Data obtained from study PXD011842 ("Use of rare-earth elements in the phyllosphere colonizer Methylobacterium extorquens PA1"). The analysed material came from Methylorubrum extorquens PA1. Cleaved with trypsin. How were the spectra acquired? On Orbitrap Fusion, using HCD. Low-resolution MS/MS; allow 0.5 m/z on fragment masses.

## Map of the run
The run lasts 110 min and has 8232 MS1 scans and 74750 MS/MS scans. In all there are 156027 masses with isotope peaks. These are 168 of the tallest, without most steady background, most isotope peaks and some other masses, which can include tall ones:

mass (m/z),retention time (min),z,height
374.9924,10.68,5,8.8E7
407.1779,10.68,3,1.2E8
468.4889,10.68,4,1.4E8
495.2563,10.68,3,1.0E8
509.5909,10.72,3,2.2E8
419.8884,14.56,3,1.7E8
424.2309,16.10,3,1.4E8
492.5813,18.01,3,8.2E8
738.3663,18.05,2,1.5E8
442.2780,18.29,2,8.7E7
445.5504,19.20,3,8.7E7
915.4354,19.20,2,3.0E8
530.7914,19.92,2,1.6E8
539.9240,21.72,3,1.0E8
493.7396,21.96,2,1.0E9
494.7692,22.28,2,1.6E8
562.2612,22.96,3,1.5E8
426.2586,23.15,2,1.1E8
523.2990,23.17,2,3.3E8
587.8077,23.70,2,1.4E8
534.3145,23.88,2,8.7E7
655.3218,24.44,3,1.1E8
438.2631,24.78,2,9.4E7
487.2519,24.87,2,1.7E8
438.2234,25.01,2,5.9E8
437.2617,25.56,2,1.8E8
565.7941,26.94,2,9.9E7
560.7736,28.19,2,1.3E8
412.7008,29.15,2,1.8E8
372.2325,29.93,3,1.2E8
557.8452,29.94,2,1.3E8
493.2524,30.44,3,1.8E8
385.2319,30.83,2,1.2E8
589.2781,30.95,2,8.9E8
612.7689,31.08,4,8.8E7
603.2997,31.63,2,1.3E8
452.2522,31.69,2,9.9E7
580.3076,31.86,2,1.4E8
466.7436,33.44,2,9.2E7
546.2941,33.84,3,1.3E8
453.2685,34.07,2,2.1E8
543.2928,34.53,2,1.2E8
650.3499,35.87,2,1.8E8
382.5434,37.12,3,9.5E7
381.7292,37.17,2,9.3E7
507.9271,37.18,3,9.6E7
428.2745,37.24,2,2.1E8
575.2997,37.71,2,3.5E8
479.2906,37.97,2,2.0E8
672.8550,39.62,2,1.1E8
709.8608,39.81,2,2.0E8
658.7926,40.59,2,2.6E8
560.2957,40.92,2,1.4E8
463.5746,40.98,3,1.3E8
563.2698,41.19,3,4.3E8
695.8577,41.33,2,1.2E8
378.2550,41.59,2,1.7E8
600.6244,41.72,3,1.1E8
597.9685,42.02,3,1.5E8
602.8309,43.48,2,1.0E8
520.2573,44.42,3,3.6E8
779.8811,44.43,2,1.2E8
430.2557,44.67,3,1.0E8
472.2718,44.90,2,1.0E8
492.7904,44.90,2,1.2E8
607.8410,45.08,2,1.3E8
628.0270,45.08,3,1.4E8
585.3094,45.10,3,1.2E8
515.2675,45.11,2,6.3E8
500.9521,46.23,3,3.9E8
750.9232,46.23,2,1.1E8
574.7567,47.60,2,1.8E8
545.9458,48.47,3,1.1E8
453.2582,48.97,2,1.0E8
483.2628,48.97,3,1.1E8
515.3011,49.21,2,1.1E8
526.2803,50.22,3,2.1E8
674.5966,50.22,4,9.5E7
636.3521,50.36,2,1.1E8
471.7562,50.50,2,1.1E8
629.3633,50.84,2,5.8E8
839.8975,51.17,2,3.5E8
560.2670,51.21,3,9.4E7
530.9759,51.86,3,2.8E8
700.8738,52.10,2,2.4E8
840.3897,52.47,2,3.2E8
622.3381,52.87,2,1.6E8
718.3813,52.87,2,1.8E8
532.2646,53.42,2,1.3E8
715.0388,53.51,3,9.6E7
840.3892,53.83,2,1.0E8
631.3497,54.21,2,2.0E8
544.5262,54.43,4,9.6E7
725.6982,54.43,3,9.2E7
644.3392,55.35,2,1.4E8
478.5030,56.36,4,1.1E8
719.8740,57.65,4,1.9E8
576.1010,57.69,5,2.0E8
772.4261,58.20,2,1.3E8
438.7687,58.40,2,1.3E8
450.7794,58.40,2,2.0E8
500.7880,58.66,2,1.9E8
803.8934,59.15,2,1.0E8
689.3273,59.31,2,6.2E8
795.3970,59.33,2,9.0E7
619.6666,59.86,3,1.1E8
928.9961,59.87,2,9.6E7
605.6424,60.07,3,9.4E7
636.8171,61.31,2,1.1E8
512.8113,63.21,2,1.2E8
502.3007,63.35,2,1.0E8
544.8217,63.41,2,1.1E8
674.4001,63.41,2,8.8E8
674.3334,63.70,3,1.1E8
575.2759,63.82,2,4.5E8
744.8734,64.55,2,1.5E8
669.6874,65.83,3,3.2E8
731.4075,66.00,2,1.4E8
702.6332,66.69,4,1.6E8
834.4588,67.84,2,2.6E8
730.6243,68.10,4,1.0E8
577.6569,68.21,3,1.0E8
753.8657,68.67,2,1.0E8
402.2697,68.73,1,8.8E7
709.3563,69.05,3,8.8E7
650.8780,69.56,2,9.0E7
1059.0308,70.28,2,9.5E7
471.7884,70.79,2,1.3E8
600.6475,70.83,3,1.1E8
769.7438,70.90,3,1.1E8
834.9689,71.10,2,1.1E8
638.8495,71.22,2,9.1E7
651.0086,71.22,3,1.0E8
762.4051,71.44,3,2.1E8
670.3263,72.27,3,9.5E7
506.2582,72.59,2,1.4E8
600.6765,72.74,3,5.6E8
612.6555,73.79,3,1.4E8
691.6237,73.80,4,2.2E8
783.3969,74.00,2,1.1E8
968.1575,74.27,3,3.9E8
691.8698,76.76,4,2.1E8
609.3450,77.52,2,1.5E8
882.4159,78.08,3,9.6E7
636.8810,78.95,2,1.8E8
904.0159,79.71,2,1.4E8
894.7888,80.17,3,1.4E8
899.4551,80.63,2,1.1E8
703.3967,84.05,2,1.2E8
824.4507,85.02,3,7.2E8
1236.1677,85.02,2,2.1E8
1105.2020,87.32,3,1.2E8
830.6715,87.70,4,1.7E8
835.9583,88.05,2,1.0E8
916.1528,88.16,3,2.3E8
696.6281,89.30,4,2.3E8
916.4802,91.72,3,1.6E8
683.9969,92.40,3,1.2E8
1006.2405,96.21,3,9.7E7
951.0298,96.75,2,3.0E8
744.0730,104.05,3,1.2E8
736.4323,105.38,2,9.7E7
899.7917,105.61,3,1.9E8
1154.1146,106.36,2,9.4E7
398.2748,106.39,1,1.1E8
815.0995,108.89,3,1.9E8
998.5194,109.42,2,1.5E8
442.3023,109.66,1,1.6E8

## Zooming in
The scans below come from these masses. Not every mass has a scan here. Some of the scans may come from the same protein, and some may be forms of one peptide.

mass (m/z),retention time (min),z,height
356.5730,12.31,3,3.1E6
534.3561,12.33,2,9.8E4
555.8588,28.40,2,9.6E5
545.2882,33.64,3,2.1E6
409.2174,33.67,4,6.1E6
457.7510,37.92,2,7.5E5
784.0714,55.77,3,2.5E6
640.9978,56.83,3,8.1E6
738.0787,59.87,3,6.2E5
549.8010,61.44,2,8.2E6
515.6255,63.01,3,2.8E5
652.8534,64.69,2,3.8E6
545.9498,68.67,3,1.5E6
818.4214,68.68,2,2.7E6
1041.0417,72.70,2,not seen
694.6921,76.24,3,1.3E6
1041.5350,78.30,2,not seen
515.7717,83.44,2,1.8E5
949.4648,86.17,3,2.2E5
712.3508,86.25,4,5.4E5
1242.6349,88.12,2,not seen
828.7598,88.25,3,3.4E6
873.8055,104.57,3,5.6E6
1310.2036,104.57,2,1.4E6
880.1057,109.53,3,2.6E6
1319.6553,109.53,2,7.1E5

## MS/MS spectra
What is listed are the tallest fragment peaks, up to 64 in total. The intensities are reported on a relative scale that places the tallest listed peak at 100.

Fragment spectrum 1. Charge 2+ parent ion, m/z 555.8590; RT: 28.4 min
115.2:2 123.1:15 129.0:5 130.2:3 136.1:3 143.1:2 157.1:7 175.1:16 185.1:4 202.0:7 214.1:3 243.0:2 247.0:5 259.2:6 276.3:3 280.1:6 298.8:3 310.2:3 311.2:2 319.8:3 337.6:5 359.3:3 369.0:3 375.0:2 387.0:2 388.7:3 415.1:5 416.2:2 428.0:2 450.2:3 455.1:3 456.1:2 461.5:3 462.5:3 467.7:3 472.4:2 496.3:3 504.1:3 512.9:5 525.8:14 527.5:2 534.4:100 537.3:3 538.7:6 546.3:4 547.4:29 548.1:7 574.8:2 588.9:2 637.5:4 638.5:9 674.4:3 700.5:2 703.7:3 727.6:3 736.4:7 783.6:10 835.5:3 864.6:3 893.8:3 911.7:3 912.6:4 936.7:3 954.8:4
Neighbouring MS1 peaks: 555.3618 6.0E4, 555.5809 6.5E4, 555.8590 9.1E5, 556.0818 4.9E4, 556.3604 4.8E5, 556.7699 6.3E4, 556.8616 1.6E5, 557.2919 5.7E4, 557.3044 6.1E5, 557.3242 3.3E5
Proposed sequence: RK[+43.0058]PLVVVTR (low, 60%) or [+43.0058]-RKPLVVVTR (very low, 30%)
Explained peaks (top candidate):
175.1 → y1
276.3 → y2
310.2 → b2-H2O
637.5 → b5
783.6 → y7
954.8 → y8

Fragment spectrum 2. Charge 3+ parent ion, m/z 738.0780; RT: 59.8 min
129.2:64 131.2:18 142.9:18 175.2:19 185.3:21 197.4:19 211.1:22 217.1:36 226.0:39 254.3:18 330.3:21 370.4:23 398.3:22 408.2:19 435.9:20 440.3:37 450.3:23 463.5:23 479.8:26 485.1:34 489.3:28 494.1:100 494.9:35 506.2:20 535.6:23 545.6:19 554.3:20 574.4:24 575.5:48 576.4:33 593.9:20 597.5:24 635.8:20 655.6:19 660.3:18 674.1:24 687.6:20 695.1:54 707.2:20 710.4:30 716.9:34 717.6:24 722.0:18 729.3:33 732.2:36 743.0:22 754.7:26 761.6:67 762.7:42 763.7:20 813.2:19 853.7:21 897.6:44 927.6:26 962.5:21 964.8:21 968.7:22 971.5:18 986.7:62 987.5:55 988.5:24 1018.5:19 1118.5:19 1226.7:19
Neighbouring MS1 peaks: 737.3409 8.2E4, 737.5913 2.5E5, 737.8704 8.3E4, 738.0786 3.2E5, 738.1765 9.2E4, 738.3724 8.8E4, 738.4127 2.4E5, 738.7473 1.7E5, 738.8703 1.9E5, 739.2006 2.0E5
Proposed sequence: SATKTPTPLLDTPQSVSVITR (very high, 99%)
Explained peaks:
131.2 → a2
175.2 → y1
370.4 → b4-H2O
489.3 → b5
494.1 → y9^2+
506.2 → b10^2+
575.5 → y5
687.6 → b7
717.6 → b14-H2O^2+
732.2 → p-H2O^3+
761.6 → y7
762.7 → y7 isotope
853.7 → y16-H2O^2+
897.6 → b9
986.7 → y9
1226.7 → b12

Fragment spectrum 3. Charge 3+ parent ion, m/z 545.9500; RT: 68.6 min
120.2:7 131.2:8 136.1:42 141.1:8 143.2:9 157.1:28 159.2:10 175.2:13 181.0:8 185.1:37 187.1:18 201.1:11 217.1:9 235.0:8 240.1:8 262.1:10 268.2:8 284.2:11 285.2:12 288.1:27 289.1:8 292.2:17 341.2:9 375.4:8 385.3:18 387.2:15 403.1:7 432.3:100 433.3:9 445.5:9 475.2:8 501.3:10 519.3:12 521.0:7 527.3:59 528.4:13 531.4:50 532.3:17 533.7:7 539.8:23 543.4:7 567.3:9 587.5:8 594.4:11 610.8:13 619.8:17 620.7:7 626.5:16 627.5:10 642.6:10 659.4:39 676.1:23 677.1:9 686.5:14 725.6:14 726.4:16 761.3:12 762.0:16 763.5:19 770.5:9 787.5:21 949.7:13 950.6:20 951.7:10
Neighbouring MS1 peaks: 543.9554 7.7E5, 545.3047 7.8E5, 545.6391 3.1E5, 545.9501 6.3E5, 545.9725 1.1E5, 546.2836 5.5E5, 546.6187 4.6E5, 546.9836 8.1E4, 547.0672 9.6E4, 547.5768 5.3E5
Proposed sequence: ADLSEAVYQQVGLSR (very high, 99%)
Explained peaks:
136.1 → immonium Y
159.2 → a2
175.2 → y1
187.1 → b2
262.1 → y2
375.4 → y3
387.2 → b4
432.3 → y4
433.3 → y4 isotope
531.4 → y5
532.3 → y5 isotope
587.5 → b6
659.4 → y6
686.5 → b7
725.6 → y13^2+
770.5 → y7-NH3
787.5 → y7
950.6 → y8
951.7 → y8 isotope

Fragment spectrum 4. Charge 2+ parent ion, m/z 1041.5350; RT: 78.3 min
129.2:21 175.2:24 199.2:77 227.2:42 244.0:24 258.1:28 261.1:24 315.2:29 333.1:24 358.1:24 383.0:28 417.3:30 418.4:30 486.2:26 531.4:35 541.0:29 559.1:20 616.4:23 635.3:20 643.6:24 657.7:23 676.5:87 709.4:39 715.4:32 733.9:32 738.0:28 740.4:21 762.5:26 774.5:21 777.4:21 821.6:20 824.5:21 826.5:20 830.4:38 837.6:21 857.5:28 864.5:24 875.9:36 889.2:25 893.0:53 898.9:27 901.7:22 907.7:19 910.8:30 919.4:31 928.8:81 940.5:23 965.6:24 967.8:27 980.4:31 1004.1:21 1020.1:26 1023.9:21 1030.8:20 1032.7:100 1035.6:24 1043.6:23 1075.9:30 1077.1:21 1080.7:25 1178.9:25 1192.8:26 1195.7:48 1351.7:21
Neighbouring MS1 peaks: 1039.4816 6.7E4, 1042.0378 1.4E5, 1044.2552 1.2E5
Proposed sequence: LIANFGN[+0.9840]GVDHIDVAGALER (very high, 98%)
Explained peaks:
175.2 → y1
199.2 → a2
227.2 → b2
417.3 → y3
531.4 → a5
541.0 → y10^2+
559.1 → b5
616.4 → y6 or b6
676.5 → y13^2+
715.4 → y7
733.9 → y14^2+ or b14^2+
762.5 → y15^2+
830.4 → y8
893.0 → y17^2+
928.8 → y18^2+
1032.7 → p-H2O^2+
1080.7 → y10
1195.7 → y11
1351.7 → y13

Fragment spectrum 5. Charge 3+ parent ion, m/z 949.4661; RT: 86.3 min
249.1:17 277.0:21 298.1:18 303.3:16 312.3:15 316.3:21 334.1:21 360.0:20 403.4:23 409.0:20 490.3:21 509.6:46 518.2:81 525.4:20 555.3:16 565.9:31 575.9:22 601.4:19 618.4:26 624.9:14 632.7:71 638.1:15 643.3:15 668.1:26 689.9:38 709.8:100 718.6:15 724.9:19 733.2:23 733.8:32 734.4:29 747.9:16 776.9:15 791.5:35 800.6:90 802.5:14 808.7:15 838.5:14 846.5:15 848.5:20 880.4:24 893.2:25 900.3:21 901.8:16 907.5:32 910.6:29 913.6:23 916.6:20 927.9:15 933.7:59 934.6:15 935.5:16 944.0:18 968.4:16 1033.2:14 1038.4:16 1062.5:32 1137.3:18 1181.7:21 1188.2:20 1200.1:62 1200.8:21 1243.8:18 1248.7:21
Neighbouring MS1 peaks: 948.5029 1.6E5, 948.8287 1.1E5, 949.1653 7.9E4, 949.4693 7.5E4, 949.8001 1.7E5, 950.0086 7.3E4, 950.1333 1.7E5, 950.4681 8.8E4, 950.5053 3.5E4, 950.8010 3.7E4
Proposed sequence: RVPSHIEESLDATYWESLDQMLAR (high, 90%)
Explained peaks:
490.3 → y4
518.2 → b9^2+
601.4 → y5-NH3
618.4 → y5
624.9 → y10^2+
632.7 → b11^2+
668.1 → b12^2+ or b17^3+
718.6 → b13^2+
802.5 → b7-NH3
846.5 → y7
893.2 → b15^2+
916.6 → y8-NH3
933.7 → y8
934.6 → y8 isotope
1062.5 → y9
1248.7 → y10

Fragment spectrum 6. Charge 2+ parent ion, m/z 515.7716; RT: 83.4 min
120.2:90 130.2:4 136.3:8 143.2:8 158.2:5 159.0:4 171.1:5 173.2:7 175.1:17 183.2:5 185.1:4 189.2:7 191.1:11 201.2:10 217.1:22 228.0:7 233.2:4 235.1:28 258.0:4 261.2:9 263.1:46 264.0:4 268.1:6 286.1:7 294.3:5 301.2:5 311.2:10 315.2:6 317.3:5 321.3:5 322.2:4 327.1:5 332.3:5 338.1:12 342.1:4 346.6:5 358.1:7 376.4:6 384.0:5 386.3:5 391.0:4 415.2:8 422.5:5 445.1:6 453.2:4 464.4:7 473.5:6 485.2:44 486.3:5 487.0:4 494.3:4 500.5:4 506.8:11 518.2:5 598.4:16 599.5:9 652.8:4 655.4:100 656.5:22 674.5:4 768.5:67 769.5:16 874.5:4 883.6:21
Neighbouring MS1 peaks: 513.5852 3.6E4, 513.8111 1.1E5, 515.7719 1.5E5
Proposed sequence: FDLGLFYR (very high, 99%)
Explained peaks:
158.2 → y1-NH3
175.1 → y1
235.1 → a2
263.1 → b2
338.1 → y2
358.1 → b3-H2O
415.2 → b4-H2O
485.2 → y3
486.3 → y3 isotope
506.8 → p-H2O^2+
598.4 → y4
655.4 → y5
656.5 → y5 isotope
768.5 → y6
769.5 → y6 isotope
883.6 → y7

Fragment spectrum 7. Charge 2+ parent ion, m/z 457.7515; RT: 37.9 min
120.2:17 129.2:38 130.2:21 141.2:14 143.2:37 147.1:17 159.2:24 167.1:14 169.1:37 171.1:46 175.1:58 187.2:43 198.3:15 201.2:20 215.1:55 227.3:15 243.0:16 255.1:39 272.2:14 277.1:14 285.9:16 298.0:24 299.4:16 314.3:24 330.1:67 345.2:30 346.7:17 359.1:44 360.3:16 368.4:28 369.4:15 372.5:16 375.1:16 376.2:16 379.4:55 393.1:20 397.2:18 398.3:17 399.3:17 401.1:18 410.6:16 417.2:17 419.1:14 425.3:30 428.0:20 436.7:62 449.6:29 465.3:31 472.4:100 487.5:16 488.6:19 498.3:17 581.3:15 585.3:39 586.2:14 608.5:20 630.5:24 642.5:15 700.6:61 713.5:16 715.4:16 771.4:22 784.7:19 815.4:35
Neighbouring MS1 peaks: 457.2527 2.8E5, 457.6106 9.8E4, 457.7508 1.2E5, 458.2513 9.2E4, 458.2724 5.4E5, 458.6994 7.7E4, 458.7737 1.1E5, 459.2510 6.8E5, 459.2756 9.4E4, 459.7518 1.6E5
Proposed sequence: VDDLISPR (very high, 99%)
Explained peaks:
175.1 → y1
187.2 → a2
215.1 → b2
272.2 → y2
330.1 → b3
359.1 → y3
472.4 → y4
585.3 → y5
586.2 → y5 isotope
700.6 → y6
815.4 → y7

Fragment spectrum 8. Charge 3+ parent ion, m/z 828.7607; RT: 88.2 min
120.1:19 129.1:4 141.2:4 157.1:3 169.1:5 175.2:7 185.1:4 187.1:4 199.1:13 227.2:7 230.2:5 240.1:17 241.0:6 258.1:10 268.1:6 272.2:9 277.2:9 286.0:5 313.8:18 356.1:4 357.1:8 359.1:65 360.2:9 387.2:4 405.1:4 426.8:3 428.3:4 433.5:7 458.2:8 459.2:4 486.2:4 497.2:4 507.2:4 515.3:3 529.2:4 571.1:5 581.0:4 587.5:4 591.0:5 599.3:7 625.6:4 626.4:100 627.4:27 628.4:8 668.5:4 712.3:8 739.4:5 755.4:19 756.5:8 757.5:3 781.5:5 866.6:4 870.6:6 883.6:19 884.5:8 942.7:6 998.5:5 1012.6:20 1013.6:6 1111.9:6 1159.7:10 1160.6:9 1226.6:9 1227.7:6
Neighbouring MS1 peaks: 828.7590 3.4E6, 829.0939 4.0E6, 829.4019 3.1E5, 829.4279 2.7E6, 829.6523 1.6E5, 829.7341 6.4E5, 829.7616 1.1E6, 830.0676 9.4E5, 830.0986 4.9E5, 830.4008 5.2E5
Proposed sequence: LIEGGEISAAGLDVFEQEPAVSPR (very high, 99%)
Explained peaks:
120.1 → immonium F
157.1 → y1-H2O
175.2 → y1
199.1 → a2
227.2 → b2
272.2 → y2
313.8 → y6^2+
356.1 → b3
359.1 → y3
360.2 → y3 isotope
458.2 → y4
599.3 → b6
626.4 → y6
627.4 → y6 isotope
712.3 → b7
755.4 → y7
756.5 → y7 isotope
870.6 → b9
883.6 → y8
884.5 → y8 isotope
998.5 → b11
1012.6 → y9
1013.6 → y9 isotope
1159.7 → y10
1160.6 → y10 isotope
1226.6 → b13
1227.7 → b13 isotope

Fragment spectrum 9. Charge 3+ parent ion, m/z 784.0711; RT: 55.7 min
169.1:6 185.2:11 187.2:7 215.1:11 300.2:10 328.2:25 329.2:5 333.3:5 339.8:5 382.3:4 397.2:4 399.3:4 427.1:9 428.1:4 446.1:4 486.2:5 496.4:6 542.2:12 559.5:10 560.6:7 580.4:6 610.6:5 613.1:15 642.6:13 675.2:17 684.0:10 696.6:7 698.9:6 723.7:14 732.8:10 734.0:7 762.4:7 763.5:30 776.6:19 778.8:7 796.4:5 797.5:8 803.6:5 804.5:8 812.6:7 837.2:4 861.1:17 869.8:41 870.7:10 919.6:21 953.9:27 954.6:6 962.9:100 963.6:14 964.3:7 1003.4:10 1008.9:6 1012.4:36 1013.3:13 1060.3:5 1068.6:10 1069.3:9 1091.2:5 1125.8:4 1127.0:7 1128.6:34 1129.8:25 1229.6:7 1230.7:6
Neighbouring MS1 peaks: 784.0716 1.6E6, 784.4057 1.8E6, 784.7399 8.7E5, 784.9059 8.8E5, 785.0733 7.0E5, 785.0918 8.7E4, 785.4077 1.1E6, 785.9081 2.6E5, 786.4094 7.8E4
Proposed sequence: VDIVSVNC[+57.0215]PHTPATYHLLSAR (very high, 98%)
Explained peaks:
187.2 → a2
215.1 → b2
300.2 → a3
328.2 → b3
333.3 → y3
399.3 → a4
559.5 → y5
613.1 → y16^3+
675.2 → y18^3+ or y12-H2O^2+
684.0 → y12^2+
732.8 → y13^2+
812.6 → y14^2+
869.8 → y15^2+
962.9 → y17^2+
1012.4 → y18^2+
1068.6 → y19^2+
1128.6 → y10
1129.8 → y10 isotope
1229.6 → y11
1230.7 → y11 isotope

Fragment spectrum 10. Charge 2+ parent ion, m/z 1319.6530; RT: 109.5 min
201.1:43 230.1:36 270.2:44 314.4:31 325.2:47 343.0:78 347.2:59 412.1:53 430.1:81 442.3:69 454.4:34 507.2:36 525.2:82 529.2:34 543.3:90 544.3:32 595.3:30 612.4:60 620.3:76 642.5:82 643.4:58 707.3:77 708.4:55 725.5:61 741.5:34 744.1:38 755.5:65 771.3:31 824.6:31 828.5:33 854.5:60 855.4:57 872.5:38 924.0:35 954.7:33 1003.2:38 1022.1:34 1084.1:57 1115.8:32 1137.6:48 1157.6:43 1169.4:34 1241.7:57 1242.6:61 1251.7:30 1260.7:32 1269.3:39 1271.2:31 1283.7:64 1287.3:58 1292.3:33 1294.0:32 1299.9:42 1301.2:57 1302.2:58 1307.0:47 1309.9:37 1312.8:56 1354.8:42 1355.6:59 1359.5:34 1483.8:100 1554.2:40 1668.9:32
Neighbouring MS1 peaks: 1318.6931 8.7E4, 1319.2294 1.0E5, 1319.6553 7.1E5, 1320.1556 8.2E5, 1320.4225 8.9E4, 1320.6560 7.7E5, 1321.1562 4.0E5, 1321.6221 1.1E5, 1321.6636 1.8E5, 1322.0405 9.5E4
Proposed sequence: AESAALVETVLAEIC[+57.0215]TC[+57.0215]LSSGETVK (very high, 99%)
Explained peaks:
201.1 → b2
270.2 → b3-H2O
347.2 → y3
412.1 → b5-H2O
430.1 → b5
543.3 → b6
544.3 → b6 isotope
620.3 → y6
642.5 → b7
707.3 → y7
771.3 → b8
854.5 → b9-H2O
872.5 → b9
1241.7 → y11
1354.8 → y12
1483.8 → y13

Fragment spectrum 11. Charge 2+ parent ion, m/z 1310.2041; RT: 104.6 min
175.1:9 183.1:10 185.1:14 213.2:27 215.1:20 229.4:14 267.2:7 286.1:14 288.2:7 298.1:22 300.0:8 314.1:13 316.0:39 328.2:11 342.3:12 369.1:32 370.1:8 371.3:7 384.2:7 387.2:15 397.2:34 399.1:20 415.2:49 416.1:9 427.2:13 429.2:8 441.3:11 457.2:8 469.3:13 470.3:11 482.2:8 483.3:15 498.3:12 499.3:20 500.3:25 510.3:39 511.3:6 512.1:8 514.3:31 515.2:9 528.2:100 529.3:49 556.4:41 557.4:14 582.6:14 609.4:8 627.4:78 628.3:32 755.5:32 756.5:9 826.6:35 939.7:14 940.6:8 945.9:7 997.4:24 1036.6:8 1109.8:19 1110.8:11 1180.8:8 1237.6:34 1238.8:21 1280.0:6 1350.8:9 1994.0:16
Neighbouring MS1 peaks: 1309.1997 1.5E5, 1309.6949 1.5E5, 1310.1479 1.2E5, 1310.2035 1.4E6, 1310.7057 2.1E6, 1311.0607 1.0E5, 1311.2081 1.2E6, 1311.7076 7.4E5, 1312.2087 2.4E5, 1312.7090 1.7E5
Proposed sequence: EADVLVPTVTDEIGAGLLAQAGPNLR (very high, 99%)
Explained peaks:
175.1 → y1
183.1 → b2-H2O
298.1 → b3-H2O
316.0 → b3
384.2 → y3-H2O
387.2 → a4
397.2 → b4-H2O
415.2 → b4
416.1 → b4 isotope
482.2 → y4-NH3
499.3 → y4
500.3 → a5
510.3 → b5-H2O
511.3 → b5-H2O isotope
528.2 → b5
556.4 → y5
557.4 → y5 isotope
627.4 → y6 or b6
755.5 → y7
756.5 → y7 isotope
826.6 → y8
939.7 → y9 or y19-H2O^2+
997.4 → y20^2+ or a10
1109.8 → y11
1110.8 → y11 isotope
1180.8 → y12
1237.6 → y13
1238.8 → y13 isotope
1350.8 → y14

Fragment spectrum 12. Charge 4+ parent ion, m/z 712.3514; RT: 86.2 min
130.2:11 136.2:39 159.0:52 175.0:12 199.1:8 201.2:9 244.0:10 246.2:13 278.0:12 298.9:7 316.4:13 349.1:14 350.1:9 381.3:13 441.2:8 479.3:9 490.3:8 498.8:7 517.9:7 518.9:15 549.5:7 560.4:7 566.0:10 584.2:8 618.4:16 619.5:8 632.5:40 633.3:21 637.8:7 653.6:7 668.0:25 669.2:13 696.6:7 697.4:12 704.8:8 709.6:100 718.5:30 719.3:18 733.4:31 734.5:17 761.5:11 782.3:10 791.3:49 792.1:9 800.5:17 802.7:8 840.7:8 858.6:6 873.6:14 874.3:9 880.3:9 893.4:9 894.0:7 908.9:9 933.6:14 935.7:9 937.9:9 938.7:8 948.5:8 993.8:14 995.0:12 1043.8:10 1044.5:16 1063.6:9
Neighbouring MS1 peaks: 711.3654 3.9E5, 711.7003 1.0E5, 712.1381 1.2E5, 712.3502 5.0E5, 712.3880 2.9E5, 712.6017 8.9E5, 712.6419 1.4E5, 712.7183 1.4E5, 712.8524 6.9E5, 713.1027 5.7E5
The same neutral mass as scan 5, at another charge and at about the same time. The peaks in common include scan 5's b11^2+, b13^2+, b15^2+, y4, y5 and y8.
Proposed sequence: RVPSHIEESLDATYWESLDQMLAR (very high, 99%)
Explained peaks:
136.2 → immonium Y
159.0 → immonium W
175.0 → y1
246.2 → y2
490.3 → y4
560.4 → b5-NH3
618.4 → y5
619.5 → y5 isotope
632.5 → b11^2+
668.0 → b12^2+ or b17^3+
709.6 → b13-H2O^2+
718.5 → b13^2+
733.4 → y6
734.5 → y6 isotope
893.4 → b15^2+
933.6 → y8
948.5 → b8
1044.5 → y9-H2O

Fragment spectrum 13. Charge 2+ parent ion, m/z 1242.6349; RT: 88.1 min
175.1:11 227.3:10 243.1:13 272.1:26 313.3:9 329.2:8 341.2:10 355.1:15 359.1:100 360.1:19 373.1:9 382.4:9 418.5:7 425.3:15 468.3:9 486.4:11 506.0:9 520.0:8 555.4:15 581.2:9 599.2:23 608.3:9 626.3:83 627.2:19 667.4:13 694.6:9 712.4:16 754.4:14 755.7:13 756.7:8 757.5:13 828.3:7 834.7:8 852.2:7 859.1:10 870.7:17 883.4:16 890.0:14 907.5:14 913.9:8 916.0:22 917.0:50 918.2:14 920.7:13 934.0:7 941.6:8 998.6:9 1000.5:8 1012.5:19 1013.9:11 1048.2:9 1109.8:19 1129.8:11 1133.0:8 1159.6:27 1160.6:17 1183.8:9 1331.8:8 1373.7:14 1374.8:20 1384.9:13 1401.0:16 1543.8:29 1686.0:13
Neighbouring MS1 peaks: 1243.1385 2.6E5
Same neutral mass as scan 8, in a different charge state and at about the same time. Recurring here: scan 8's b11, y1, y2, y3, y6, y8, y9 and y10.
Proposed sequence: LIEGGEISAAGLDVFEQEPAVSPR (very high, 99%)
Explained peaks:
175.1 → y1
227.3 → b2
272.1 → y2
341.2 → y3-H2O
359.1 → y3
360.1 → y3 isotope
581.2 → b6-H2O
599.2 → b6
608.3 → y6-H2O
626.3 → y6
627.2 → y6 isotope
712.4 → b7
852.2 → b9-H2O
870.7 → b9
883.4 → y8
941.6 → b10
998.6 → b11
1012.5 → y9
1129.8 → y22^2+
1159.6 → y10
1160.6 → y10 isotope
1373.7 → y12
1543.8 → y14
1686.0 → y16

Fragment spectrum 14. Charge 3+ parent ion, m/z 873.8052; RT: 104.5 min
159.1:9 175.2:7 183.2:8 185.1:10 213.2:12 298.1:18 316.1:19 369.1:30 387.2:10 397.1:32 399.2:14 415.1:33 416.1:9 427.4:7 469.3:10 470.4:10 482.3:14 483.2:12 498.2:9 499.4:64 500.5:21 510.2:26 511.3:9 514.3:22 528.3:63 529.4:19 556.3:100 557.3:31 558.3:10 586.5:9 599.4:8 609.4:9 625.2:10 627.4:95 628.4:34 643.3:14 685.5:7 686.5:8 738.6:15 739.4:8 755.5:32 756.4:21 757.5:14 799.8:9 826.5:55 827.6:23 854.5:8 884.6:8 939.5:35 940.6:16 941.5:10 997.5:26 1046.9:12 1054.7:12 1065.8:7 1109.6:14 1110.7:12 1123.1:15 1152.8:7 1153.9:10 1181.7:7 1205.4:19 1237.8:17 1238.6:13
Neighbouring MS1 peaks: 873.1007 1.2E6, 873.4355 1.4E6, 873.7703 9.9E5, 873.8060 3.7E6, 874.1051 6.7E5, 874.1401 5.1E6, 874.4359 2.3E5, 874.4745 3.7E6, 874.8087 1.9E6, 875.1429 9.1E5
The same neutral mass as scan 11, in a different charge state and at about the same time. Recurring here: that scan's b4, b5, y1, y4, y5, y7, y8 and y13.
Proposed sequence: EADVLVPTVTDEIGAGLLAQAGPNLR (high, 90%)
Explained peaks:
175.2 → y1
183.2 → b2-H2O
298.1 → b3-H2O
316.1 → b3
387.2 → a4
415.1 → b4
416.1 → b4 isotope
470.4 → y9^2+
482.3 → y4-NH3
499.4 → y4
500.5 → y4 isotope
528.3 → b5
529.4 → b5 isotope
556.3 → y5
557.3 → y5 isotope
599.4 → a6
609.4 → b6-H2O or y6-H2O
627.4 → y6 or b6
755.5 → y7
826.5 → y8
827.6 → y8 isotope
939.5 → y9
940.6 → y9 isotope
1046.9 → y21^2+
1109.6 → b23^2+ or y11
1152.8 → y23^2+
1237.8 → y13
1238.6 → y13 isotope

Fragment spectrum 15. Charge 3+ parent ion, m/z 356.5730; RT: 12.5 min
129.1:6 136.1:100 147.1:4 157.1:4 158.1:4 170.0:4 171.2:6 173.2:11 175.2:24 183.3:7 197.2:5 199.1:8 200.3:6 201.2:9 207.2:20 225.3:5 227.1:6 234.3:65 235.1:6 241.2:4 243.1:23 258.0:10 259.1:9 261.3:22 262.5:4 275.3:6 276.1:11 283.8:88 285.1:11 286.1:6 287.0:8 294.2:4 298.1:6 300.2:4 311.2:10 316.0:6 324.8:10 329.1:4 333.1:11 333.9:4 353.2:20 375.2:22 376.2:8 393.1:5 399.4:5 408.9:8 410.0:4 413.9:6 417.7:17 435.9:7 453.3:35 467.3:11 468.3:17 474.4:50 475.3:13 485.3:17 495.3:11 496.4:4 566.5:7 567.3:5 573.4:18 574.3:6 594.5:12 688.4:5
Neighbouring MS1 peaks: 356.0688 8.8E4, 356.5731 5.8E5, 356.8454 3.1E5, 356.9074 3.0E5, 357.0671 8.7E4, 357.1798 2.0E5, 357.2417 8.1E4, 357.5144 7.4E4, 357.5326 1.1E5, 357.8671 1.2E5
Proposed sequence: RKPLVVVTR (very high, 98%)
Explained peaks:
129.1 → a1
175.2 → y1
199.1 → b5^3+
276.1 → y2
285.1 → b2
375.2 → y3
376.2 → y3 isotope
474.4 → y4
475.3 → y4 isotope
495.3 → b4
496.4 → b4 isotope
573.4 → y5
574.3 → y5 isotope
594.5 → b5

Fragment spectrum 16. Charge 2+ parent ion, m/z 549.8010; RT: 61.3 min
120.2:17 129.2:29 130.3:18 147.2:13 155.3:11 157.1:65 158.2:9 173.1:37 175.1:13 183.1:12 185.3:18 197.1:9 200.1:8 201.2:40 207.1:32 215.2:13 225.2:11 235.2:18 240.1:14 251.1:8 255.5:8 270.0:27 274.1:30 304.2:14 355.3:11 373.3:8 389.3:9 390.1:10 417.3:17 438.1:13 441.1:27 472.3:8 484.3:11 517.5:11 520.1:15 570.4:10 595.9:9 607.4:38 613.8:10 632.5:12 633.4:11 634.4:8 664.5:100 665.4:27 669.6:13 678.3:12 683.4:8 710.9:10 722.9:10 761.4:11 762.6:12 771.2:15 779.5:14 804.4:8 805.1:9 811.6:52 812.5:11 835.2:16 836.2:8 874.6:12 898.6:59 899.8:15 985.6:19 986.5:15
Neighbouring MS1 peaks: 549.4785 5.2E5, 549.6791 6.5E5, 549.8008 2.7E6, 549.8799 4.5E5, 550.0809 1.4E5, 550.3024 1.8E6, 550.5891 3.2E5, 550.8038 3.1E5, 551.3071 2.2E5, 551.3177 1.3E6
Proposed sequence: LSSFGSFVVR (very high, 99%)
Explained peaks:
120.2 → immonium F
157.1 → y1-H2O
173.1 → a2
175.1 → y1
183.1 → b2-H2O
201.2 → b2
274.1 → y2
355.3 → y3-H2O
373.3 → y3
417.3 → b4-H2O
607.4 → y5
664.5 → y6
665.4 → y6 isotope
811.6 → y7
812.5 → y7 isotope
898.6 → y8
899.8 → y8 isotope
985.6 → y9
986.5 → y9 isotope

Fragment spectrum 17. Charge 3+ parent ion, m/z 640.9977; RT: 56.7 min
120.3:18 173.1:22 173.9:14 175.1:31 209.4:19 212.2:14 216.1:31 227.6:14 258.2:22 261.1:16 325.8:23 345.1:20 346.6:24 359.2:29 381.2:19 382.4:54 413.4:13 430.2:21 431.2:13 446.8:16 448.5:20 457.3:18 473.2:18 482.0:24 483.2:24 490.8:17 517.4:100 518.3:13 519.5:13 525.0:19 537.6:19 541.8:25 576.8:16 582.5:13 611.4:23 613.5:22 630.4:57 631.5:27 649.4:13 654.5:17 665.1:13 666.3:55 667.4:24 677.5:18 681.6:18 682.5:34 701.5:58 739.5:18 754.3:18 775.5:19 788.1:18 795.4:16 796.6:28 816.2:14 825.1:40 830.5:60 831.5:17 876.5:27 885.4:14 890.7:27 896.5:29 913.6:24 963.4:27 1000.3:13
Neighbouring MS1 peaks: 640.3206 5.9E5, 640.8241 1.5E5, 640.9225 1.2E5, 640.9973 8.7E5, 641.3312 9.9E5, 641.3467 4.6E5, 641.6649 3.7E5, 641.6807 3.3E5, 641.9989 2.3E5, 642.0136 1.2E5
Proposed sequence: LNHDDAPLSQEALSAAIR (very high, 99%)
Explained peaks:
175.1 → y1
216.1 → y4^2+
359.2 → y3
382.4 → b7^2+
430.2 → y4
517.4 → y5
518.3 → y5 isotope
630.4 → y6
631.5 → y6 isotope
666.3 → b6
667.4 → b6 isotope
701.5 → y7
830.5 → y8
831.5 → y8 isotope
876.5 → b8
963.4 → b9

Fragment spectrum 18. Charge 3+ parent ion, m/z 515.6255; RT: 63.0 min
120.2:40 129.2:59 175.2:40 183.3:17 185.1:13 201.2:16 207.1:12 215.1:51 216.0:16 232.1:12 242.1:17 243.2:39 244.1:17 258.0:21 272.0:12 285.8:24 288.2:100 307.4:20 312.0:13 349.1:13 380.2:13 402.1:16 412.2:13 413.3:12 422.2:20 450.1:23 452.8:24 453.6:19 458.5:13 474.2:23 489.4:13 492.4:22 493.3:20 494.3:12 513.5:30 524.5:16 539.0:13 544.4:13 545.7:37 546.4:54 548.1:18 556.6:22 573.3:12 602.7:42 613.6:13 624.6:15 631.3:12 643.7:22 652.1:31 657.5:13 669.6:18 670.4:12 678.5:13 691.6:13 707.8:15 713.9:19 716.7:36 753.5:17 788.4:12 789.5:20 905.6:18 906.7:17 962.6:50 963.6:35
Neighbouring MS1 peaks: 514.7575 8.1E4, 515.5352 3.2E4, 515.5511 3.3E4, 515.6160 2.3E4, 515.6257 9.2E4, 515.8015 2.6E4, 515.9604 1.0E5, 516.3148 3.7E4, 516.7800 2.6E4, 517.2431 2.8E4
Proposed sequence: IEVLKGPNAMIFGR (very high, 99%)
Explained peaks:
120.2 → immonium F
175.2 → y1
215.1 → a2
232.1 → y2
243.2 → b2
492.4 → y4
545.7 → y10^2+
602.7 → y11^2+
652.1 → y12^2+
657.5 → b12^2+
716.7 → y13^2+
905.6 → y8
962.6 → y9
963.6 → y9 isotope

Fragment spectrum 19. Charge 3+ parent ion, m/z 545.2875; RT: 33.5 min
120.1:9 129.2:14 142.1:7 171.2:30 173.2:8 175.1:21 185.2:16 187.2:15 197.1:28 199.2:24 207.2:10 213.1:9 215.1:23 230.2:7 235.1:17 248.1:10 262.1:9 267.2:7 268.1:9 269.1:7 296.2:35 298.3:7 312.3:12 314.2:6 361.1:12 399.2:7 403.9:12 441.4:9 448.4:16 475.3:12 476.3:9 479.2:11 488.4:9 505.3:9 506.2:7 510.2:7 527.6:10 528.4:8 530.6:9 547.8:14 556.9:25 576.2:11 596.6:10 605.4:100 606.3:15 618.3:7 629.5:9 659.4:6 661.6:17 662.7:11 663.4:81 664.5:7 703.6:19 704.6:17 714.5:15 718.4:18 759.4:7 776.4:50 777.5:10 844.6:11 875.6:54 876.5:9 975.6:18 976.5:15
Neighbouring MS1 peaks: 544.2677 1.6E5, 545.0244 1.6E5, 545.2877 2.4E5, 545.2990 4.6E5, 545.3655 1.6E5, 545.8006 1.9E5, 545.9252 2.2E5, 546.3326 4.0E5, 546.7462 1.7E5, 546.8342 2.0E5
Proposed sequence: VVLLPHMGSATHESR (very high, 98%)
Explained peaks:
171.2 → a2
175.1 → y1
199.2 → b2
262.1 → y2
312.3 → b3
488.4 → y9^2+
510.2 → y4-H2O
556.9 → y10^2+
605.4 → y11^2+
629.5 → y5
659.4 → b6
718.4 → y13^2+
844.6 → y8
975.6 → y9

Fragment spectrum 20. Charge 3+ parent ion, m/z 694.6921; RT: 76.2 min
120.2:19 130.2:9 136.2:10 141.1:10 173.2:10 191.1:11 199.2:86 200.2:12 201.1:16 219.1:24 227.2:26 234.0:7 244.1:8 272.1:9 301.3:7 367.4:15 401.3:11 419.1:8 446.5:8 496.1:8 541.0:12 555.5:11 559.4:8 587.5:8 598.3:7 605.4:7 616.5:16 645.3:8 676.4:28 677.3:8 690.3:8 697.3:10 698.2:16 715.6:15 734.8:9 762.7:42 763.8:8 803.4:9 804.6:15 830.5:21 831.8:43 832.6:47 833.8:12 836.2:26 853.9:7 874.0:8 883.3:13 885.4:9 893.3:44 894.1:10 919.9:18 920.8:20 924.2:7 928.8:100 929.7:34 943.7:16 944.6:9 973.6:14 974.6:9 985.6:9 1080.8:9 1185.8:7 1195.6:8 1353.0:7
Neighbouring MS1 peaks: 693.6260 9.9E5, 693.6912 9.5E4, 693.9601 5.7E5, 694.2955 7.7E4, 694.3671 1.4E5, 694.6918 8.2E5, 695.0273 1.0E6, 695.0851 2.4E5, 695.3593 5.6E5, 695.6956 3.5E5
The same neutral mass as scan 4, at another charge, but 2 min earlier. Recurring here: scan 4's y8, y10, y10^2+, y11, y13^2+, y15^2+, y17^2+ and y18^2+.
Proposed sequence: LIANFGN[+0.9840]GVDHIDVAGALER (high, 95%)
Explained peaks:
120.2 → immonium F
199.2 → a2
227.2 → b2
541.0 → y10^2+
559.4 → b5
616.5 → y6 or b6
676.4 → y13^2+
715.6 → y7
762.7 → y15^2+
830.5 → y8
836.2 → y16^2+
893.3 → y17^2+
928.8 → y18^2+
943.7 → y9
944.6 → y9 isotope
1080.8 → y10
1195.6 → y11

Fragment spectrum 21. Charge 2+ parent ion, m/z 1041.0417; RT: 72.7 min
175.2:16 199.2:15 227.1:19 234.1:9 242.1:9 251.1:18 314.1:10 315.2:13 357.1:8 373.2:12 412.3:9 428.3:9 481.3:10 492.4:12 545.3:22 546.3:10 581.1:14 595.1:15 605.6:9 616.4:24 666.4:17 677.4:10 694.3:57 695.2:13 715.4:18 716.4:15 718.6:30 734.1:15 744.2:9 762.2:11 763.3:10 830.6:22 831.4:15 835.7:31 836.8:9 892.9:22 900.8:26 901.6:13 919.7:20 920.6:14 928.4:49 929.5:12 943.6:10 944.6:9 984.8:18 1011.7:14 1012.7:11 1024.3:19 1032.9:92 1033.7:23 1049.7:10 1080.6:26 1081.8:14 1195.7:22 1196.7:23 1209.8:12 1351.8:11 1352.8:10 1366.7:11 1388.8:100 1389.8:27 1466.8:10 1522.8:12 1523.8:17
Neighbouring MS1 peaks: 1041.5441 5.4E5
Against scan 20, the neutral mass is about 0.99 Da lighter. Recurring here: scan 20's b2, y7, y8, y9, y10, y11, y16^2+ and y18^2+.
Proposed sequence: LIANFGNGVDHIDVAGALER (very high, 99%)
Explained peaks:
175.2 → y1
199.2 → a2
227.1 → b2
412.3 → b4
545.3 → y5
546.3 → y5 isotope
616.4 → y6 or b6
715.4 → y7
762.2 → y15^2+
830.6 → y8
835.7 → y16^2+
928.4 → y18^2+
943.6 → y9
984.8 → y19^2+
1080.6 → y10
1081.8 → y10 isotope
1195.7 → y11
1351.8 → y13
1352.8 → y13 isotope
1366.7 → b13
1522.8 → y15

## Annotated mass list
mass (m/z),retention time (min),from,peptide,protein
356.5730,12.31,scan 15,RKPLVVVTR,D-glycerate dehydrogenase (A0A1S1P7U0)
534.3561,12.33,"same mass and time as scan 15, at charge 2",RKPLVVVTR,D-glycerate dehydrogenase (A0A1S1P7U0)
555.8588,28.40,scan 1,RK[+43.0058]PLVVVTR (site uncertain),D-glycerate dehydrogenase (A0A1S1P7U0)
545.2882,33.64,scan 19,VVLLPHMGSATHESR,D-glycerate dehydrogenase (A0A1S1P7U0)
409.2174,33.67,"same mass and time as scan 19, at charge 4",VVLLPHMGSATHESR,D-glycerate dehydrogenase (A0A1S1P7U0)
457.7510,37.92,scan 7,VDDLISPR,TonB-dependent receptor (A0A1S1PAH6)
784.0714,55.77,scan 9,VDIVSVNC[+57.0215]PHTPATYHLLSAR,D-glycerate dehydrogenase (A0A1S1P7U0)
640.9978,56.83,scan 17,LNHDDAPLSQEALSAAIR,D-glycerate dehydrogenase (A0A1S1P7U0)
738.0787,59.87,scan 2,SATKTPTPLLDTPQSVSVITR,TonB-dependent receptor (A0A1S1PAH6)
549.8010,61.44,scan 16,LSSFGSFVVR,ihfA
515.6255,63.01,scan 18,IEVLKGPNAMIFGR,TonB-dependent receptor (A0A1S1PAH6)
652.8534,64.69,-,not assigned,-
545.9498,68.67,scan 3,ADLSEAVYQQVGLSR,ihfA
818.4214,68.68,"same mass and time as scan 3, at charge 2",ADLSEAVYQQVGLSR,ihfA
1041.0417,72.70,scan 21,LIANFGNGVDHIDVAGALER,D-glycerate dehydrogenase (A0A1S1P7U0)
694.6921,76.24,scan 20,LIANFGN[+0.9840]GVDHIDVAGALER,D-glycerate dehydrogenase (A0A1S1P7U0)
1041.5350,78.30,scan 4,LIANFGN[+0.9840]GVDHIDVAGALER,D-glycerate dehydrogenase (A0A1S1P7U0)
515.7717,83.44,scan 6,FDLGLFYR,TonB-dependent receptor (A0A1S1PAH6)
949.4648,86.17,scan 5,RVPSHIEESLDATYWESLDQMLAR,D-glycerate dehydrogenase (A0A1S1P7U0)
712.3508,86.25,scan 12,RVPSHIEESLDATYWESLDQMLAR,D-glycerate dehydrogenase (A0A1S1P7U0)
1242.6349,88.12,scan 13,LIEGGEISAAGLDVFEQEPAVSPR,D-glycerate dehydrogenase (A0A1S1P7U0)
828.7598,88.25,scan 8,LIEGGEISAAGLDVFEQEPAVSPR,D-glycerate dehydrogenase (A0A1S1P7U0)
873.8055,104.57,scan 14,EADVLVPTVTDEIGAGLLAQAGPNLR,D-glycerate dehydrogenase (A0A1S1P7U0)
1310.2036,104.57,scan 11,EADVLVPTVTDEIGAGLLAQAGPNLR,D-glycerate dehydrogenase (A0A1S1P7U0)
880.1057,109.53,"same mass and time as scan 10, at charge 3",AESAALVETVLAEIC[+57.0215]TC[+57.0215]LSSGETVK,ihfA
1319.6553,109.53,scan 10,AESAALVETVLAEIC[+57.0215]TC[+57.0215]LSSGETVK,ihfA

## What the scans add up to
- Scans 1, 4, 5, 8, 9, 11, 12, 13, 14, 15, 17, 19, 20 and 21: 8 peptides of D-glycerate dehydrogenase (BK022_06510, A0A1S1P7U0, Methylorubrum extorquens). These scans cover residues 6-14, 32-95, 186-230, 258-281 and 291-305 of its 334 residues.
- Scans 2, 6, 7 and 18: 4 peptides of TonB-dependent receptor (BK022_00660, A0A1S1PAH6, Methylorubrum extorquens). These scans cover residues 76-96, 161-174, 485-492 and 674-681 of its 726 residues.
- Scans 3, 10 and 16: 3 peptides of Integration host factor subunit alpha (ihfA, A9W4E5, Methylorubrum extorquens). These scans cover residues 9-58 of its 108 residues.